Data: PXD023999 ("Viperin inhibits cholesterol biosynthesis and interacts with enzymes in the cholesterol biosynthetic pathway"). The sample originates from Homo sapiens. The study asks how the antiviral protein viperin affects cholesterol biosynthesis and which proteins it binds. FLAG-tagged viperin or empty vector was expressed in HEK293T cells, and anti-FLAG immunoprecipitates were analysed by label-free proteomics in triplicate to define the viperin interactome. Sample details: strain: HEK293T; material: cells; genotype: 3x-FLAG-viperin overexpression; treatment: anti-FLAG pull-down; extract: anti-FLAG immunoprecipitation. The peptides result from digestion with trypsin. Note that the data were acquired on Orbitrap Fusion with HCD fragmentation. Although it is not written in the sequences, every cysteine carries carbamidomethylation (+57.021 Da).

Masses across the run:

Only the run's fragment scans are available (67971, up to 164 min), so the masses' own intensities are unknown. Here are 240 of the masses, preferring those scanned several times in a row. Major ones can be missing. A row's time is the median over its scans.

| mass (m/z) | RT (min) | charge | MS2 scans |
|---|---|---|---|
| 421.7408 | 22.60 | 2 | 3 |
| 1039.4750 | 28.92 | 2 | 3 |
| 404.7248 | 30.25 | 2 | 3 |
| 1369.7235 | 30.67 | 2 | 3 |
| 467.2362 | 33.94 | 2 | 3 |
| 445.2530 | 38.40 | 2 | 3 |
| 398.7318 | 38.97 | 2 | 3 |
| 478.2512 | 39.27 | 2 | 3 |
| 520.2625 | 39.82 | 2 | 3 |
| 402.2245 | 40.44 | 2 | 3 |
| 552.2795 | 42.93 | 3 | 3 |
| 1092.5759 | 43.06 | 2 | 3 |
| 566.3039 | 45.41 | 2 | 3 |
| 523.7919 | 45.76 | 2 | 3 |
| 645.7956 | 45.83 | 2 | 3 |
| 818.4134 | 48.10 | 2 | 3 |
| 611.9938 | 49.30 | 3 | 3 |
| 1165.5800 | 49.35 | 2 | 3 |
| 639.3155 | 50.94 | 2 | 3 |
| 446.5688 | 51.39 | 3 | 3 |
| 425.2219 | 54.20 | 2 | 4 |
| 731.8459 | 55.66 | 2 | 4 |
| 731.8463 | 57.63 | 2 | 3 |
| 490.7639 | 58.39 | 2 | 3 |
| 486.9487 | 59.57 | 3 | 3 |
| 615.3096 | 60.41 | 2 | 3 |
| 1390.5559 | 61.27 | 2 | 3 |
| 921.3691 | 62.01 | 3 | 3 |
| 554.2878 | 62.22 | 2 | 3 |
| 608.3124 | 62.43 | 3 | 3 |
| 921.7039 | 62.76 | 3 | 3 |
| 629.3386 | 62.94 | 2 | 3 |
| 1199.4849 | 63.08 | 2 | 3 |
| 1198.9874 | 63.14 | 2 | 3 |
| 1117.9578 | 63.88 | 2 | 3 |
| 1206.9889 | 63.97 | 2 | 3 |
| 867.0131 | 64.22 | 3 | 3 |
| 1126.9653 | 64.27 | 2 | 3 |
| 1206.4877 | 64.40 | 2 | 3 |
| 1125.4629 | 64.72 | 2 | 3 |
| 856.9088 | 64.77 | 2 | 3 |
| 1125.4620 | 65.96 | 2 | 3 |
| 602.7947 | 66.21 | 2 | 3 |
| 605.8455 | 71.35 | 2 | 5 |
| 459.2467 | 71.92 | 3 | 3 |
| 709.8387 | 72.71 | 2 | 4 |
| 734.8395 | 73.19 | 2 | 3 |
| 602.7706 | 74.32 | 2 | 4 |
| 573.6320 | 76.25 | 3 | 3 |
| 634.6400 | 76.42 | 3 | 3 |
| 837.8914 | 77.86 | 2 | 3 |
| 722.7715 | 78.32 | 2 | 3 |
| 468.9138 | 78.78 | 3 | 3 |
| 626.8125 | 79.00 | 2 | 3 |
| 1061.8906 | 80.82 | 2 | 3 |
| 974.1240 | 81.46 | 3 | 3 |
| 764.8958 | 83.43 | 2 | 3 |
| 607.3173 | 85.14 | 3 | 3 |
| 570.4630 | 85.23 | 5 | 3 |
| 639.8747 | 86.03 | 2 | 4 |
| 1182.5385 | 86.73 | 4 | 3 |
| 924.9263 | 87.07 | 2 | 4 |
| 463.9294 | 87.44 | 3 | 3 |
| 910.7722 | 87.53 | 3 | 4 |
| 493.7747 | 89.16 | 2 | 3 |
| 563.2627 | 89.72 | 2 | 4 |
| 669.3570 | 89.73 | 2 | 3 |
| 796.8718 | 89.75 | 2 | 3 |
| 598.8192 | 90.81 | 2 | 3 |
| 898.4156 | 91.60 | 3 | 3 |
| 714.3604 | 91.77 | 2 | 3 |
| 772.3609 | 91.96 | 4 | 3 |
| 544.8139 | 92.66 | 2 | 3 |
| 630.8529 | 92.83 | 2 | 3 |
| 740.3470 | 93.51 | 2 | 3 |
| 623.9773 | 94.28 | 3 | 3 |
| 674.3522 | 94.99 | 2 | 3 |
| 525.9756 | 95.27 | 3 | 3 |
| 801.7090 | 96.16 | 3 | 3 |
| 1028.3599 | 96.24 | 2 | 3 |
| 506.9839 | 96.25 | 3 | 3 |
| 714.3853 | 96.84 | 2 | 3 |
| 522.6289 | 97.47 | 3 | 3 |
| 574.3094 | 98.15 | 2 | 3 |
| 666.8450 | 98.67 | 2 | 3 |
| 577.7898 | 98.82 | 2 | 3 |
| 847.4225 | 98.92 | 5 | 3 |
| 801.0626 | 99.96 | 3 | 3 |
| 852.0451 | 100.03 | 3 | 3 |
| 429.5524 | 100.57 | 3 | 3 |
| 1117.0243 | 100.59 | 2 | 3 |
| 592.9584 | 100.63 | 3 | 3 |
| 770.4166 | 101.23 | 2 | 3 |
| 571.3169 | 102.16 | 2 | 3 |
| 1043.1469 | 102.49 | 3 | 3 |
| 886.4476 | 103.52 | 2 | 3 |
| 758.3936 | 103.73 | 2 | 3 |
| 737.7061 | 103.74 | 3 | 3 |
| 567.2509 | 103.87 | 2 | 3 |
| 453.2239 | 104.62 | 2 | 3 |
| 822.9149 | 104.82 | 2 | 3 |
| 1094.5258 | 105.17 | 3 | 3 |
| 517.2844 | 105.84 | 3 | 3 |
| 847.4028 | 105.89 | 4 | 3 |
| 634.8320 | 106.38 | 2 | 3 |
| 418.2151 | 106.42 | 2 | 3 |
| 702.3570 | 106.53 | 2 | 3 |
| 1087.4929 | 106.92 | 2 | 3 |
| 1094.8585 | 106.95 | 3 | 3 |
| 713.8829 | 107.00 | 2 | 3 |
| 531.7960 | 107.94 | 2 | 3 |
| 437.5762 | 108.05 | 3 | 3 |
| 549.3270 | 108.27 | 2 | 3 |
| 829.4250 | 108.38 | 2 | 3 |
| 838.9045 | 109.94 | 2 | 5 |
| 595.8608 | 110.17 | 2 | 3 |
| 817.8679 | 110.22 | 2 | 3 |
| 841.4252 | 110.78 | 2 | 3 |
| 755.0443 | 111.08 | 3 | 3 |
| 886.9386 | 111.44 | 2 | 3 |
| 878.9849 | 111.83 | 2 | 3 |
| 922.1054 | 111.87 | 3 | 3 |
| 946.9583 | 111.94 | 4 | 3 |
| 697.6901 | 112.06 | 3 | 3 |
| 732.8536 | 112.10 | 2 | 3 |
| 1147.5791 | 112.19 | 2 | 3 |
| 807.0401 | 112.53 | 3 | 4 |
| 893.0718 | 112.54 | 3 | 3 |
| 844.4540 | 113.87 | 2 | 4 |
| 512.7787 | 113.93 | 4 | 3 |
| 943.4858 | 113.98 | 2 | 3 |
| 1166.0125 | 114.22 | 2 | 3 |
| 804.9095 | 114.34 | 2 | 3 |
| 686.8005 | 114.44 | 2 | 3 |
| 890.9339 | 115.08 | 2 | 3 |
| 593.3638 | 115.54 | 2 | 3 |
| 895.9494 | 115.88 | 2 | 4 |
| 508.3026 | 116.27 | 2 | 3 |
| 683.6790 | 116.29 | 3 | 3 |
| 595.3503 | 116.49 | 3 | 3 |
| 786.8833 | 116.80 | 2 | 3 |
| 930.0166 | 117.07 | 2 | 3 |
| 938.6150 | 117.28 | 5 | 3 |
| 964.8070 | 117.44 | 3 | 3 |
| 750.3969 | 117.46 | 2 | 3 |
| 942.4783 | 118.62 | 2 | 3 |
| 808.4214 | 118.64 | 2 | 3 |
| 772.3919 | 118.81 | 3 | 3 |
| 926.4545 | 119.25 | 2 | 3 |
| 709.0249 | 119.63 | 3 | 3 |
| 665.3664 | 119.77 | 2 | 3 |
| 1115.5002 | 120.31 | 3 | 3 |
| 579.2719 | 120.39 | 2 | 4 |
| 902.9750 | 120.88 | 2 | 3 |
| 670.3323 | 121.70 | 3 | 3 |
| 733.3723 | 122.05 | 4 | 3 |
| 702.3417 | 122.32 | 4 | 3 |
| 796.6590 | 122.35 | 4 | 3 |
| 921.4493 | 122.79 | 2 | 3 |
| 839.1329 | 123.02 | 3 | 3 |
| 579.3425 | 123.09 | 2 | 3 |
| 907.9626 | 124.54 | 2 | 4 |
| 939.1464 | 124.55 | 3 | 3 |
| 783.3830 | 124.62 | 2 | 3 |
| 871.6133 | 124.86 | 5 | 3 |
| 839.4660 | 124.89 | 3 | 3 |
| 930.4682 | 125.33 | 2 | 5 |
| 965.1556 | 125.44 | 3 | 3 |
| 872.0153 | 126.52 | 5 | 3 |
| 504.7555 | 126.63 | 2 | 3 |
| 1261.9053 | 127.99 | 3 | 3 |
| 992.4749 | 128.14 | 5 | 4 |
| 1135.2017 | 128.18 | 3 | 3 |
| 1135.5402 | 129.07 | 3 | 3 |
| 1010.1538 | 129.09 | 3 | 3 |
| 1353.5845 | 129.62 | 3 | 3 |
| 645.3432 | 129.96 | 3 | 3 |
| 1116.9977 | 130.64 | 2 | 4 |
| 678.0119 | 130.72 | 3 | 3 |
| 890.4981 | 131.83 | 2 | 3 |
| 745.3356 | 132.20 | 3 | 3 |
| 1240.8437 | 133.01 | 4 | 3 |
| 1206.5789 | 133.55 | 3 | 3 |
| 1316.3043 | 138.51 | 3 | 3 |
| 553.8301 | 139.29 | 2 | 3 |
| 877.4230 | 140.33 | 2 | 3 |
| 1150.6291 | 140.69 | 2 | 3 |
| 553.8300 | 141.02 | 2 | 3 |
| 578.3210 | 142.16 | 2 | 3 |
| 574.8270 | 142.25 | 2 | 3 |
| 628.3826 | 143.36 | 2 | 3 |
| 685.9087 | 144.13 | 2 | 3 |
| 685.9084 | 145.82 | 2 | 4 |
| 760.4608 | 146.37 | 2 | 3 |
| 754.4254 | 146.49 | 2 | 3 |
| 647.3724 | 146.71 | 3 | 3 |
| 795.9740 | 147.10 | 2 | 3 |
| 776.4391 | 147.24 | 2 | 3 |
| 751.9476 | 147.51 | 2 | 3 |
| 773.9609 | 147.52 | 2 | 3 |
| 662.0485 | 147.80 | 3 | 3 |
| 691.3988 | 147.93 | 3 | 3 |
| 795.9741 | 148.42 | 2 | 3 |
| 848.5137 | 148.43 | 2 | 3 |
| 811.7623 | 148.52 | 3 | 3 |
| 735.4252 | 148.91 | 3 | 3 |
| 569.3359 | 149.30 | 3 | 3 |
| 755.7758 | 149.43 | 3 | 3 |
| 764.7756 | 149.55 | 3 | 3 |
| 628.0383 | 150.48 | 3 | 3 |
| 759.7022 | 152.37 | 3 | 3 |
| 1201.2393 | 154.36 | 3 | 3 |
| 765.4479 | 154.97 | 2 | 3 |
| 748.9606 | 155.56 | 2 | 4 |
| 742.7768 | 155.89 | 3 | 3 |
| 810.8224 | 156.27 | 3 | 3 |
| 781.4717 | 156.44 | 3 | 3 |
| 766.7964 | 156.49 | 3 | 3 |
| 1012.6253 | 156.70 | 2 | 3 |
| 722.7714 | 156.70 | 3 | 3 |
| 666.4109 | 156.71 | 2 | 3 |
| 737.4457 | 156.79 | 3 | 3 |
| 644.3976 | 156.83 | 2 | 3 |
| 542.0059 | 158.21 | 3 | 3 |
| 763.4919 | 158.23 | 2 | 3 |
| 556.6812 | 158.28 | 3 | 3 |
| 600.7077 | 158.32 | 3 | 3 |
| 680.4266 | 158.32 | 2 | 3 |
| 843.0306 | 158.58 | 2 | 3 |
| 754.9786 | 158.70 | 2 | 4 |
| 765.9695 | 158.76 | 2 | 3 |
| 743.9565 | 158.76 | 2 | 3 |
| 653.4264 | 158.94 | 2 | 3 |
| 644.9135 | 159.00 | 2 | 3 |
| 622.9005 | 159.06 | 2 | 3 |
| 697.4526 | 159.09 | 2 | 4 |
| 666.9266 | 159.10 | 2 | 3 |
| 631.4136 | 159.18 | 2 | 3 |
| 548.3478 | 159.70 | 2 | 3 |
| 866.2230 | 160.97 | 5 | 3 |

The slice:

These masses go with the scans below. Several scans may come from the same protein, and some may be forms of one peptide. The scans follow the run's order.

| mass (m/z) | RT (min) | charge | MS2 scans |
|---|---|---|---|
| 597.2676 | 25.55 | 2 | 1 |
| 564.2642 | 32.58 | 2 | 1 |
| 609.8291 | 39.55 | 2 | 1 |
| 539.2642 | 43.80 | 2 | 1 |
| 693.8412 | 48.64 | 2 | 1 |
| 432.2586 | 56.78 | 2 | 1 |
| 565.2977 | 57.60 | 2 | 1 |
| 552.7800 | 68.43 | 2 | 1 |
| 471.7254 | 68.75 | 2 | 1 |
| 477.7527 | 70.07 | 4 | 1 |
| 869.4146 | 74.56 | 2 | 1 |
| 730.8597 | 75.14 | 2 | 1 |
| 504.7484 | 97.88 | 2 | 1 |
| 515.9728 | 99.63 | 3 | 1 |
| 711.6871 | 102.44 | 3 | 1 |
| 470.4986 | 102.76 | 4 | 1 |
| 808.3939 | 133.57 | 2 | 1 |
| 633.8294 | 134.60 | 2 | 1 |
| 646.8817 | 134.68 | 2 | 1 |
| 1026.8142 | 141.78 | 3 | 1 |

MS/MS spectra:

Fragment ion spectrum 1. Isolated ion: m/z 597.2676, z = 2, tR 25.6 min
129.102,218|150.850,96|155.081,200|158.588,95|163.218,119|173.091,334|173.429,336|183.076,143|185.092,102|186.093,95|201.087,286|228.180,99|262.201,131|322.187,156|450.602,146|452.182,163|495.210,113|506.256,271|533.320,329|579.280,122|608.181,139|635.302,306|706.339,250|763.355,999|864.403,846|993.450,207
Candidates, best first:
1. EAETGAENASSK | 99%
Peaks accounted for: y1-H2O 129.102 | a2 173.091 | b2-H2O 183.076 | b2 201.087 | y5 506.256 | y6 635.302 | y7 706.339 | y8 763.355 | y9 864.403 | y10 993.450

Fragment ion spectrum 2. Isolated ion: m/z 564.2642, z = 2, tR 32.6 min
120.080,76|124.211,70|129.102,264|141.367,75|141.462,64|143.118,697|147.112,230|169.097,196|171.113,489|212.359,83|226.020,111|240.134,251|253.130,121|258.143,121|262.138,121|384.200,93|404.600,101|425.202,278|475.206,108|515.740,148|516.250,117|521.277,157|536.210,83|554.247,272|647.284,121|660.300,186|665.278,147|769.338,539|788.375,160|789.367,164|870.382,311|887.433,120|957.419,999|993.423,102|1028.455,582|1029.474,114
Candidates, best first:
1. VASTSQEYDK | 99%
Peaks accounted for: y1-H2O 129.102 | a2 143.118 | y1 147.112 | b2 171.113 | b3-H2O 240.134 | b3 258.143 | y2 262.138 | y3 425.202 | y4 554.247 | y5-NH3 665.278 | y6 769.338 | y7 870.382 | y8 957.419 | y9 1028.455

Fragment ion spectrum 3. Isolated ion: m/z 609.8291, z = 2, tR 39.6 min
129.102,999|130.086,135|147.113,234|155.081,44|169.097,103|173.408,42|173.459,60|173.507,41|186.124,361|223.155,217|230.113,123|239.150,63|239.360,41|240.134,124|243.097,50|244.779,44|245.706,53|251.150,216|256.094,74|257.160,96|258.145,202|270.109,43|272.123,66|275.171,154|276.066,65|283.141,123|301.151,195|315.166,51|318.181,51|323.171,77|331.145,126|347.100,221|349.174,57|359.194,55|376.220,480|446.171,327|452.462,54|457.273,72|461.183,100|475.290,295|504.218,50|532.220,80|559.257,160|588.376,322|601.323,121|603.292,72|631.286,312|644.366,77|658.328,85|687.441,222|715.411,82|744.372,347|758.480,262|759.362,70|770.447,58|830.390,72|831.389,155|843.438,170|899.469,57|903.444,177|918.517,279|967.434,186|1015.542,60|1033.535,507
Candidates, best first:
1. GKDCAVIVTQK | 99%
Peaks accounted for: y1-H2O 129.102 | y1-NH3 130.086 | y1 147.113 | b2-NH3 169.097 | b2 186.124 | int TQ 230.113 | y2-H2O 257.160 | y2-NH3 258.145 | y2 275.171 | int DC 276.066 | b3-H2O 283.141 | b3 301.151 | int CAV 331.145 | int DCA 347.100 | y3-NH3 359.194 | y3 376.220 | int DCAV 446.171 | y4-H2O 457.273 | b4 461.183 | y4 475.290 | b5 532.220 | y5 588.376 | p-NH3 2+ 601.323 | a6 603.292 | b6 631.286 | y6 687.441 | b7 744.372 | y7 758.480 | b8 843.438 | y8 918.517 | y9 1033.535

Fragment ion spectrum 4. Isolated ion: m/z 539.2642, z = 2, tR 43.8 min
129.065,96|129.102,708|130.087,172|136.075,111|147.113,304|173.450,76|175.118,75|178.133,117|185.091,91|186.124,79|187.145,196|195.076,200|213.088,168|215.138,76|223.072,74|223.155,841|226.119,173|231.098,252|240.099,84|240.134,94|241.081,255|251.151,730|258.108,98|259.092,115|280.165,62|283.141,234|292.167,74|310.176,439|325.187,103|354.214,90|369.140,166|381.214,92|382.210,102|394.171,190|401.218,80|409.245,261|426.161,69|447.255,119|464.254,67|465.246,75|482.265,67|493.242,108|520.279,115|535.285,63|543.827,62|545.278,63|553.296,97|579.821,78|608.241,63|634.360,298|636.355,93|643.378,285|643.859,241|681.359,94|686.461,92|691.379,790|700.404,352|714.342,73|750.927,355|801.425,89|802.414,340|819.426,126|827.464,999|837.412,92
Candidates, best first:
1. EEQGPQVYK | 99%
Peaks accounted for: y1-H2O 129.102 | y1-NH3 130.087 | Imm-Y 136.075 | y1 147.113 | a2 231.098 | b2-H2O 241.081 | b2 259.092 | int QGP 283.141 | y2-H2O 292.167 | y2 310.176 | int PQV 325.187 | b3-H2O 369.140 | int GPQV 382.210 | y3 409.245 | b4-H2O 426.161 | y4-NH3 520.279 | y5 634.360 | y6 691.379 | y7-NH3 802.414 | y7 819.426

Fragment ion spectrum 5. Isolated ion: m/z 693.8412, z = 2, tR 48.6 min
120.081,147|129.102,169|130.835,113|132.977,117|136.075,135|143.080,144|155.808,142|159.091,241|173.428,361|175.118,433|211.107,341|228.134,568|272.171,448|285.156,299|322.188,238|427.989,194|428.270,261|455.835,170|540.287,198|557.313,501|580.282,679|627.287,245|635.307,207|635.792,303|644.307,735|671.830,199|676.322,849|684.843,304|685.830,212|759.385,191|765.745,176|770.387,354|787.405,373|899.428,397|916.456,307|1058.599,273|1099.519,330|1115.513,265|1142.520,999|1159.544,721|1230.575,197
Candidates, best first:
1. VQGWETEERPR | 99%
Peaks accounted for: Imm-W 159.091 | y1 175.118 | b2-NH3 211.107 | b2 228.134 | y2 272.171 | b3 285.156 | y3 428.270 | y4-NH3 540.287 | y4 557.313 | y9 2+ 580.282 | y10-H2O 2+ 635.307 | y10-NH3 2+ 635.792 | y10 2+ 644.307 | p-H2O 2+ 684.843 | y6-NH3 770.387 | y6 787.405 | y7-NH3 899.428 | y7 916.456 | b9 1115.513 | y9-NH3 1142.520 | y9 1159.544

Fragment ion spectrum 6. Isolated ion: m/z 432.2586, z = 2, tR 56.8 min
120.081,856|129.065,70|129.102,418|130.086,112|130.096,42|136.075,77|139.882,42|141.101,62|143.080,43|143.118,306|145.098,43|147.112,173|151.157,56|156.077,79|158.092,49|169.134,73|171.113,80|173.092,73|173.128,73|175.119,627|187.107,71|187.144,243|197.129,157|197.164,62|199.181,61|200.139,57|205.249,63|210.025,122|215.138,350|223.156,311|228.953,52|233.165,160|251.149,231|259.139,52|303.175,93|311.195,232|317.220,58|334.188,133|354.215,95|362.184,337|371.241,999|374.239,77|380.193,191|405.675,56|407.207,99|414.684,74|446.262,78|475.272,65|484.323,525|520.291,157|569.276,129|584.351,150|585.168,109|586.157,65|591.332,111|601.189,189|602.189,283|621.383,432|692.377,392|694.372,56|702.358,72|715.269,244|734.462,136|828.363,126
Candidates, best first:
1. EIHIPVR | 99%
Peaks accounted for: y1-NH3 158.092 | y1 175.119 | a2 215.138 | y5 2+ 311.195 | y3-NH3 354.215 | b3-H2O 362.184 | y3 371.241 | b3 380.193 | y4 484.323 | y5 621.383 | y6 734.462

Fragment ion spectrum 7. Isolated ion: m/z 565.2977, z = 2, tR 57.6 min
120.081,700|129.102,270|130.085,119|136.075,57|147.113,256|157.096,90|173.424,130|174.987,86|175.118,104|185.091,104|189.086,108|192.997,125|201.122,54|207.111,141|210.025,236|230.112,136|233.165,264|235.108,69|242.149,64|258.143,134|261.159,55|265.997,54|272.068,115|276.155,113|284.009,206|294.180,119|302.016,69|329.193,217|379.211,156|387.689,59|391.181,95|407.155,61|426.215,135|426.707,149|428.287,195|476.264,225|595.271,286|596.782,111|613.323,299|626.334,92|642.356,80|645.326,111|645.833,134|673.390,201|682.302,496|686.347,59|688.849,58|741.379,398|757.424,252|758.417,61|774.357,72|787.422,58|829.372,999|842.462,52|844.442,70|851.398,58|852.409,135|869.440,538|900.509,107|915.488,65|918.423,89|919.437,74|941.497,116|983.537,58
Candidates, best first:
1. FLQQHFGPR | 99%
Peaks accounted for: Imm-F 120.081 | y1 175.118 | a2 233.165 | b2 261.159 | y3 329.193 | y7-NH3 2+ 426.707 | y4 476.264 | y5 613.323 | y6 741.379 | y7-NH3 852.409 | y7 869.440

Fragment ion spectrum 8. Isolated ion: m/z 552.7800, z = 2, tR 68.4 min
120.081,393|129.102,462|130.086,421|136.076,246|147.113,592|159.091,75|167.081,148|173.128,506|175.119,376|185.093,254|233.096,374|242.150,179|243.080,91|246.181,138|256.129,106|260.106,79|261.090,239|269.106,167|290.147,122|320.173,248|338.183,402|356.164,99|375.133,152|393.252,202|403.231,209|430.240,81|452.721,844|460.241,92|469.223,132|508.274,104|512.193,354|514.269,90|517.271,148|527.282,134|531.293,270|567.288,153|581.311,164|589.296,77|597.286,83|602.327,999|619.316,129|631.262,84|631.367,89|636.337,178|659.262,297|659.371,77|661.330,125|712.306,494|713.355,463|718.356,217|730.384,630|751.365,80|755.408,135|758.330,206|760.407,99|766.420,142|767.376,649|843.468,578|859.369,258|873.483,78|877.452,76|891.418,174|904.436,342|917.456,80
Candidates, best first:
1. SLHMQDFVK | 99%
Peaks accounted for: Imm-F 120.081 | y1-H2O 129.102 | y1-NH3 130.086 | y1 147.113 | a2 173.128 | y2 246.181 | b3-H2O 320.173 | b3 338.183 | int MQD 375.133 | y3 393.252 | y7 2+ 452.721 | b4 469.223 | y4 508.274 | int HMQD 512.193 | b5 597.286 | y5 636.337 | b6 712.306 | y6 767.376 | b7 859.369 | y7 904.436

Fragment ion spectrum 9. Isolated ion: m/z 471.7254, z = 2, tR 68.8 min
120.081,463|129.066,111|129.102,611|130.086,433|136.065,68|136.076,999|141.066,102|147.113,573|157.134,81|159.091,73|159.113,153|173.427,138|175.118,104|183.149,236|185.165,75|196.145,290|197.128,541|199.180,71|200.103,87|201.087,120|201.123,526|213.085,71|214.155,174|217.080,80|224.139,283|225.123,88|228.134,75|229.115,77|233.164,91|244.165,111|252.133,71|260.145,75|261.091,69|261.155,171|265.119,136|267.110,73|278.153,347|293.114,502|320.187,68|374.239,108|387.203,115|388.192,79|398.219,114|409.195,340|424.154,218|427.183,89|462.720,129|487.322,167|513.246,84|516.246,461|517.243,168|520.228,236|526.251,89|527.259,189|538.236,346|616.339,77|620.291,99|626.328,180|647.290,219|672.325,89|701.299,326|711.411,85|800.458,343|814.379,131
Candidates, best first:
1. QLYEMMK | 99%
Peaks accounted for: y1-H2O 129.102 | y1-NH3 130.086 | Imm-Y 136.076 | y1 147.113 | a2 214.155 | b2-H2O 224.139 | b2-NH3 225.123 | y2-H2O 260.145 | int EM 261.091 | int YE-CO 265.119 | y2 278.153 | int YE 293.114 | b3-H2O 387.203 | y3 409.195 | int YEM 424.154 | p-H2O 2+ 462.720 | b4-H2O 516.246 | y4-H2O 520.228 | y4 538.236 | b5-H2O 647.290 | y5 701.299 | y6 814.379

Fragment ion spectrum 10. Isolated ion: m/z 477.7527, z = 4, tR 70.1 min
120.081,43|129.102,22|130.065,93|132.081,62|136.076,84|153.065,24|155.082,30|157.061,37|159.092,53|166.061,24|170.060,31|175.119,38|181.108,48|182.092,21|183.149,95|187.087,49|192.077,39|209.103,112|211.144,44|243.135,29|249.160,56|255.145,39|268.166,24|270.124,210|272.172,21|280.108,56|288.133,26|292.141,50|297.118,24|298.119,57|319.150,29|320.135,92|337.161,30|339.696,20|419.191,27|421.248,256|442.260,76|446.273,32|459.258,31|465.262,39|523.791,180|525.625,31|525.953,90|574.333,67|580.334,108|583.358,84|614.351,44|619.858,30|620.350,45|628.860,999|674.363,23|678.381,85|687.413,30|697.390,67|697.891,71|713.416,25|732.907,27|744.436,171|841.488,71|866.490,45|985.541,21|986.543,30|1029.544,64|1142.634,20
Candidates, best first:
1. EWQAHPLYGSRPTLPR | 99%
Peaks accounted for: Imm-Y 136.076 | Imm-W 159.092 | y1 175.119 | int AH-CO 181.108 | int PL-CO 183.149 | int AH 209.103 | int PL 211.144 | y2-NH3 255.145 | y2 272.172 | a2 288.133 | b2-H2O 298.119 | int QAH 337.161 | y8 2+ 442.260 | y12 3+ 465.262 | y9 2+ 523.791 | y10 2+ 580.334 | y5 583.358 | y11-H2O 2+ 619.858 | y11-NH3 2+ 620.350 | y11 2+ 628.860 | int PLYGSR 674.363 | y12 2+ 697.390 | y12 2+ isotope 697.891 | y13 2+ 732.907 | y8-NH3 866.490 | y9-NH3 1029.544 | y10-NH3 1142.634

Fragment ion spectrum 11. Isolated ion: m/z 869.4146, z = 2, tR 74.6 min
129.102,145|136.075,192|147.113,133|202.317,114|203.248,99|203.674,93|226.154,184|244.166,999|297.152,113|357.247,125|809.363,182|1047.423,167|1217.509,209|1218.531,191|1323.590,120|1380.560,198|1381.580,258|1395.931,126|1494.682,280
Candidates, best first:
1. KDAEEEESELGYIPK as its M+1 isotope | 90%
Peaks accounted for: y1-H2O 129.102 | Imm-Y 136.075 | y1 147.113 | y2-H2O 226.154 | y2 244.166 | b3-H2O 297.152 | y3 357.247 | b9 1047.423 | b11 1217.509 | b12 1380.560

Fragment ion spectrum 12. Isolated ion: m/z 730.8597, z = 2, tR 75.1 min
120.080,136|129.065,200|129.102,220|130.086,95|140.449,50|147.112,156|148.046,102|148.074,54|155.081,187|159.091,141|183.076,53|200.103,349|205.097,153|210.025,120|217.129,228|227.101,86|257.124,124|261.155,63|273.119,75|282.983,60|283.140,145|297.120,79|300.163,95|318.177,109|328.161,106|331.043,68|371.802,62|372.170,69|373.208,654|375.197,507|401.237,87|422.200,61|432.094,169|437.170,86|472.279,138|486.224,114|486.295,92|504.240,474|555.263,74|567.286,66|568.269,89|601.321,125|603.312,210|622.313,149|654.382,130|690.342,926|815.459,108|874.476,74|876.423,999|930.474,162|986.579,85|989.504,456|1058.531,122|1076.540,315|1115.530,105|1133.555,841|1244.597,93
Candidates, best first:
1. AGAQGSLWSVEGGNK | 99%
Peaks accounted for: b2 129.065 | y1-H2O 129.102 | y1-NH3 130.086 | y1 147.112 | Imm-W 159.091 | b3 200.103 | int GAQ 257.124 | y2 261.155 | int QGS 273.119 | y3 318.177 | b4 328.161 | y4 375.197 | y5-H2O 486.224 | y5 504.240 | y11 2+ 567.286 | b7-NH3 568.269 | y6 603.312 | y12-H2O 2+ 622.313 | y7 690.342 | y8 876.423 | y9 989.504 | y10-H2O 1058.531 | y10 1076.540 | y11 1133.555 | y12-NH3 1244.597

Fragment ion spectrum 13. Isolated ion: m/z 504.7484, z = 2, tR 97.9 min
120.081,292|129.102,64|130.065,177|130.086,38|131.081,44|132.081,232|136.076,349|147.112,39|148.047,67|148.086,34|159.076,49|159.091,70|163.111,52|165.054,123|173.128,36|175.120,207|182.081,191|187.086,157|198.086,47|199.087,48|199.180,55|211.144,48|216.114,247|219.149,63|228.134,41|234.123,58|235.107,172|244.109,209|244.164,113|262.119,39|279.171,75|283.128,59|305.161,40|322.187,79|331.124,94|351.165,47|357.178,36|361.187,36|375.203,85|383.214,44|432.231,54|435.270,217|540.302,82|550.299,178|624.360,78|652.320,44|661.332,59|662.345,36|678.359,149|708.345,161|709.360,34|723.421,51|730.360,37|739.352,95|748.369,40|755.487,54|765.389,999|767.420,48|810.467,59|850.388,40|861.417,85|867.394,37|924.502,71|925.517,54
Candidates, best first:
1. GWSQDLFR | 99%
Peaks accounted for: Imm-F 120.081 | Imm-W 159.091 | y1 175.120 | a2 216.114 | b2 244.109 | y2-NH3 305.161 | y2 322.187 | int SQD 331.124 | int QDL 357.178 | y3 435.270 | y4 550.299 | y5-NH3 661.332 | y5 678.359 | y6-NH3 748.369 | y6 765.389

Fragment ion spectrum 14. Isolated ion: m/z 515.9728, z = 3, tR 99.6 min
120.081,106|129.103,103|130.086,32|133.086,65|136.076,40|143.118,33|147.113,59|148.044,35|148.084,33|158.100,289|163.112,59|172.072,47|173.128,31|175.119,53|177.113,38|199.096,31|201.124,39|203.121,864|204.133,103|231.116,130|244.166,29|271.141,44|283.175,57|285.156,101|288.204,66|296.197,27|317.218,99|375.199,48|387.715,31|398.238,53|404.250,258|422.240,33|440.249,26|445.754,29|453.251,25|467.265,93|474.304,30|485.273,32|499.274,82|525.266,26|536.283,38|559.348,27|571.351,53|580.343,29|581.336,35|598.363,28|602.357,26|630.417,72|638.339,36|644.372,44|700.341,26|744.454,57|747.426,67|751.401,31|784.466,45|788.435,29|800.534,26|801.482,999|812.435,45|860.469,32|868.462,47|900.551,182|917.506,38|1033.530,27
Candidates, best first:
1. VLQRM(ox)VGNLLSLGK as its M+2 isotope | 99%
Peaks accounted for: y1-H2O 129.103 | y1-NH3 130.086 | y1 147.113 | y2 204.133 | int VGN 271.141 | int GNL 285.156 | y3 317.218 | int GNLL 398.238 | y4 404.250 | y6 630.417 | y7 744.454 | y8 801.482 | y9 900.551

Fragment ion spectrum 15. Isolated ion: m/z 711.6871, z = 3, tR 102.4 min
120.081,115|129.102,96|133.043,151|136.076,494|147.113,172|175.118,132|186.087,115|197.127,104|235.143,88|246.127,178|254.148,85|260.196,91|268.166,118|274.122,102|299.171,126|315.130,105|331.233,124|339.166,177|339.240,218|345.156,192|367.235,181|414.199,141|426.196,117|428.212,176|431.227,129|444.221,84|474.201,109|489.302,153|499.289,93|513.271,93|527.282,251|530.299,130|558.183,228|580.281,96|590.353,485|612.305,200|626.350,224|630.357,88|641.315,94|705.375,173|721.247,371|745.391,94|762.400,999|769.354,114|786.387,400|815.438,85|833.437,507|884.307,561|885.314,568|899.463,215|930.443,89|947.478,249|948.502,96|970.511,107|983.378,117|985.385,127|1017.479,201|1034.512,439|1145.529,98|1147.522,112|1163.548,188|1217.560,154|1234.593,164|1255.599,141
Candidates, best first:
1. IGQEVVCLAESNAGDTGTAIK | 99%
Peaks accounted for: y1-H2O 129.102 | Imm-C(cam) 133.043 | y1 147.113 | int GQ 186.087 | int CL-CO 246.127 | y2 260.196 | int CL 274.122 | b3 299.171 | int GQE 315.130 | y3 331.233 | int CLA 345.156 | int GQEV 414.199 | b4 428.212 | int CLAE 474.201 | y5 489.302 | a5 499.289 | b5 527.282 | y6 590.353 | b6 626.350 | y7 705.375 | y8 762.400 | b7-NH3 769.354 | b7 786.387 | y9 833.437 | b8 899.463 | y10-NH3 930.443 | y10 947.478 | b9 970.511 | y11-NH3 1017.479 | y11 1034.512 | y12-H2O 1145.529 | y12 1163.548 | y13-NH3 1217.560 | y13 1234.593

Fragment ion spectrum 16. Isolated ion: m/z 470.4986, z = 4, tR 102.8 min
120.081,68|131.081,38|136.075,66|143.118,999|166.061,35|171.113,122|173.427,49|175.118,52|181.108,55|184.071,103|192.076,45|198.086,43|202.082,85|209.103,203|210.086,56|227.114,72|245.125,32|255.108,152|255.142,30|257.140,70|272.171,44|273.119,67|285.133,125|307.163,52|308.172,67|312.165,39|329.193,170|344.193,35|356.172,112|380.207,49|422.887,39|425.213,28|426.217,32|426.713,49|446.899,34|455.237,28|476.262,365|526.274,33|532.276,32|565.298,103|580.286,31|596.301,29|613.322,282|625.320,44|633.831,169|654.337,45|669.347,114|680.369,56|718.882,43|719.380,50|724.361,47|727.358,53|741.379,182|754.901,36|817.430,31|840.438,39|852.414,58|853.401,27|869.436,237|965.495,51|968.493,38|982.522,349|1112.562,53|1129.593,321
Relative to scan 7, the neutral mass is about 749.38 Da heavier. The peaks in common include that scan's y1, y3, y4, y6 and y7.
Candidates, best first:
1. GIGGSAVAHFLQQHFGPR | 99%
Peaks accounted for: Imm-F 120.081 | a2 143.118 | b2 171.113 | y1 175.118 | int AH-CO 181.108 | int GGS-H2O 184.071 | int GGS 202.082 | int AH 209.103 | y2-NH3 255.142 | int HF-CO 257.140 | y2 272.171 | int GGSA 273.119 | int HF 285.133 | y5 2+ 307.163 | int VAH 308.172 | y3-NH3 312.165 | y3 329.193 | int AHF 356.172 | y10 3+ 422.887 | b6-H2O 425.213 | y7-NH3 2+ 426.713 | int VAHF 455.237 | y4 476.262 | int HFLQ 526.274 | y14 3+ 532.276 | y9 2+ 565.298 | b13-NH3 2+ 625.320 | b13 2+ 633.831 | y11 2+ 669.347 | y12 2+ 718.882 | y12 2+ isotope 719.380 | y6 741.379 | y7-NH3 852.414 | y7 869.436 | y8-NH3 965.495 | y8 982.522 | y9-NH3 1112.562 | y9 1129.593

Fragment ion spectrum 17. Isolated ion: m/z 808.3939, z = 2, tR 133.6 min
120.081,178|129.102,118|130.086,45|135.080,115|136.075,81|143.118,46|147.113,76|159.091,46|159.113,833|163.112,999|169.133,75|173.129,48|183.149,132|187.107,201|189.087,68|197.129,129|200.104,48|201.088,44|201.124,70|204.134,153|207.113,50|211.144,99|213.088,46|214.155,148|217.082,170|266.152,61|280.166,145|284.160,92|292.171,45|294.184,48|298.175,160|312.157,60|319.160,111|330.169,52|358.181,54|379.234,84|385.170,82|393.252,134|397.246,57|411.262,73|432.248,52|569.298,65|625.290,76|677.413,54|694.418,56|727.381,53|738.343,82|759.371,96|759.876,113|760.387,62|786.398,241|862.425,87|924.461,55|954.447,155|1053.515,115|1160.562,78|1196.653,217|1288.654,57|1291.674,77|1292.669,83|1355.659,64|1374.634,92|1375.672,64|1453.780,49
Candidates, best first:
1. QISSFVSEISDEFK | 90%
Peaks accounted for: Imm-F 120.081 | y1-H2O 129.102 | y1-NH3 130.086 | y1 147.113 | a2 214.155 | y2 294.184 | b3-NH3 312.157 | y5 625.290 | y8 954.447 | y9 1053.515 | y12 1374.634

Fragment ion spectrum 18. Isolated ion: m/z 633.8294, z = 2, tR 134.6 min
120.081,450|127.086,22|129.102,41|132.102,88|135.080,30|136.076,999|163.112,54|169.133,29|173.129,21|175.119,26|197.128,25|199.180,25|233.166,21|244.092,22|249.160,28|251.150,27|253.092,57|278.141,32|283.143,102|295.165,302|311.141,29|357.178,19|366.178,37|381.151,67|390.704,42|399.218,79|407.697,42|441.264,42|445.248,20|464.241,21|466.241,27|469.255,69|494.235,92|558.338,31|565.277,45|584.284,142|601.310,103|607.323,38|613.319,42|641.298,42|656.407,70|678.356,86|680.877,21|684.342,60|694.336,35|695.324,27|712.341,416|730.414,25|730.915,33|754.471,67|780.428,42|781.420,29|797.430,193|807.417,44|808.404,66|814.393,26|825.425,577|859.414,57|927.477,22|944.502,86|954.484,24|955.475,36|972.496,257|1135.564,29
Candidates, best first:
1. FALHDQLFYL | 99%
Peaks accounted for: Imm-F 120.081 | y1 132.102 | Imm-Y 136.076 | int DQ 244.092 | int LH 251.150 | int HD 253.092 | int FY-CO 283.143 | y2 295.165 | int FY 311.141 | int DQL 357.178 | int LHD 366.178 | int HDQ 381.151 | a4 441.264 | b4 469.255 | int LHDQ 494.235 | b5 584.284 | a6 684.342 | b6-H2O 694.336 | b6 712.341 | a7 797.430 | b7-H2O 807.417 | b7-NH3 808.404 | b7 825.425 | a8 944.502 | b8-H2O 954.484 | b8-NH3 955.475 | b8 972.496 | b9 1135.564

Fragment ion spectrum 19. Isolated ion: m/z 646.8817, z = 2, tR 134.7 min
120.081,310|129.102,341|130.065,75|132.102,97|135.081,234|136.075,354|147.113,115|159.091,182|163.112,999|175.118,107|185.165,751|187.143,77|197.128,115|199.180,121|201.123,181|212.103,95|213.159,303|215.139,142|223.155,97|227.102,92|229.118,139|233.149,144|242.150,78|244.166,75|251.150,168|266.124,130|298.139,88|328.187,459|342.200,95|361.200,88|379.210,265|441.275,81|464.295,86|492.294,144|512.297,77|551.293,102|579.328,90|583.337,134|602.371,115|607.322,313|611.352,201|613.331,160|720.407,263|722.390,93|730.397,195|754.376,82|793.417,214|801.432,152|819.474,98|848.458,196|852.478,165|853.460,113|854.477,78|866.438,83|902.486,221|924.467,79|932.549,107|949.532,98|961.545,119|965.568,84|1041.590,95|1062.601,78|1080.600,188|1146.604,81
Candidates, best first:
1. VLDILQHIQTL | 99%
Peaks accounted for: y1 132.102 | a2 185.165 | b2 213.159 | y2-H2O 215.139 | y2 233.149 | b3 328.187 | int LDI 342.200 | y6-H2O 2+ 361.200 | int LQH 379.210 | b4 441.275 | int ILQH 492.294 | y5 611.352 | y6-NH3 722.390 | b7 819.474 | y7 852.478 | b8 932.549 | y8 965.568 | y9-H2O 1062.601 | y9 1080.600

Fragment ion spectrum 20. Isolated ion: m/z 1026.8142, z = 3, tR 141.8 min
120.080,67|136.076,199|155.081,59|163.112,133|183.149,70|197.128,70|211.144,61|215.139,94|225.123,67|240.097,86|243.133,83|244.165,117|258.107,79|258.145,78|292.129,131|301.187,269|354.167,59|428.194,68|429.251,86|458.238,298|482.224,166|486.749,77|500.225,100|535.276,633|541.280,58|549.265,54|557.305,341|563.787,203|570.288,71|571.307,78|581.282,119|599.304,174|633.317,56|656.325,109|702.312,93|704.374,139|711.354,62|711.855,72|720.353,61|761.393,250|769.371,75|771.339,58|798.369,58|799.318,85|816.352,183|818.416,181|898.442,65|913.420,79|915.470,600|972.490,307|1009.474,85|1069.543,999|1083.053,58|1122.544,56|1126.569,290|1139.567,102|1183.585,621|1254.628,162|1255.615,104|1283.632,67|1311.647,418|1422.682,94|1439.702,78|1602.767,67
Candidates, best first: none found

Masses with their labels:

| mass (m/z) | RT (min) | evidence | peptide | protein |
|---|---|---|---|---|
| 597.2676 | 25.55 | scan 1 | EAETGAENASSK | GAK |
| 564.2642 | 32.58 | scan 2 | VASTSQEYDK | GAK |
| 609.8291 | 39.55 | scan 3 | GKDCAVIVTQK | PSMA6 |
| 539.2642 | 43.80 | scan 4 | EEQGPQVYK | PSMA6 |
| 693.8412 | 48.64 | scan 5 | VQGWETEERPR | PRDX4 |
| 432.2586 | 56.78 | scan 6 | EIHIPVR | GK5 |
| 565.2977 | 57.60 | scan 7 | FLQQHFGPR | PCYOX1L |
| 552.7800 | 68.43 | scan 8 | SLHMQDFVK | PCYOX1L |
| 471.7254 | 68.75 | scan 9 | QLYEMMK | GK5 |
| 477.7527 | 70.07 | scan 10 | EWQAHPLYGSRPTLPR | PCYOX1L |
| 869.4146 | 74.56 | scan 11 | KDAEEEESELGYIPK as its M+1 isotope | YLPM1 |
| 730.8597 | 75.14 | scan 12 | AGAQGSLWSVEGGNK | PCYOX1L |
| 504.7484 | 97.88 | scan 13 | GWSQDLFR | NDUFAF2 |
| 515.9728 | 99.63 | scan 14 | VLQRM(ox)VGNLLSLGK as its M+2 isotope | FBXO21 |
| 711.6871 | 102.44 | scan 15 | IGQEVVCLAESNAGDTGTAIK | GK5 |
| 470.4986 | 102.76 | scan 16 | GIGGSAVAHFLQQHFGPR | PCYOX1L |
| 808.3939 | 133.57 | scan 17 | QISSFVSEISDEFK | COPG2 |
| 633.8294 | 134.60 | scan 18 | FALHDQLFYL | PCYOX1L |
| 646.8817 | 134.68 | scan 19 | VLDILQHIQTL | FBXO21 |
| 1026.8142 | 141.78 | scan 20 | unknown | - |

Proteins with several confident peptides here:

- Scans 1 and 2: 2 peptides of Cyclin-G-associated kinase (GAK, O14976). These scans cover residues 608-617 and 802-813 of its 1311 residues.
- Scans 3 and 4: 2 peptides of Proteasome subunit alpha type-6 (PSMA6, P60900). These scans cover residues 44-54 and 145-153 of its 246 residues.
- Scans 6, 9 and 15: 3 peptides of Glycerol kinase 5 (GK5, Q6ZS86). These scans cover residues 324-344, 419-425 and 427-433 of its 529 residues.
- Scans 7, 8, 10, 12, 16 and 18: 6 peptides of Prenylcysteine oxidase 1-like (PCYOX1L, Q8NBM8). These scans cover residues 35-52, 88-96, 233-247 and 421-446 of its 494 residues.
- Scans 14 and 19: 2 peptides of F-box only protein 21 (FBXO21, O94952). These scans cover residues 384-397 and 450-460 of its 628 residues.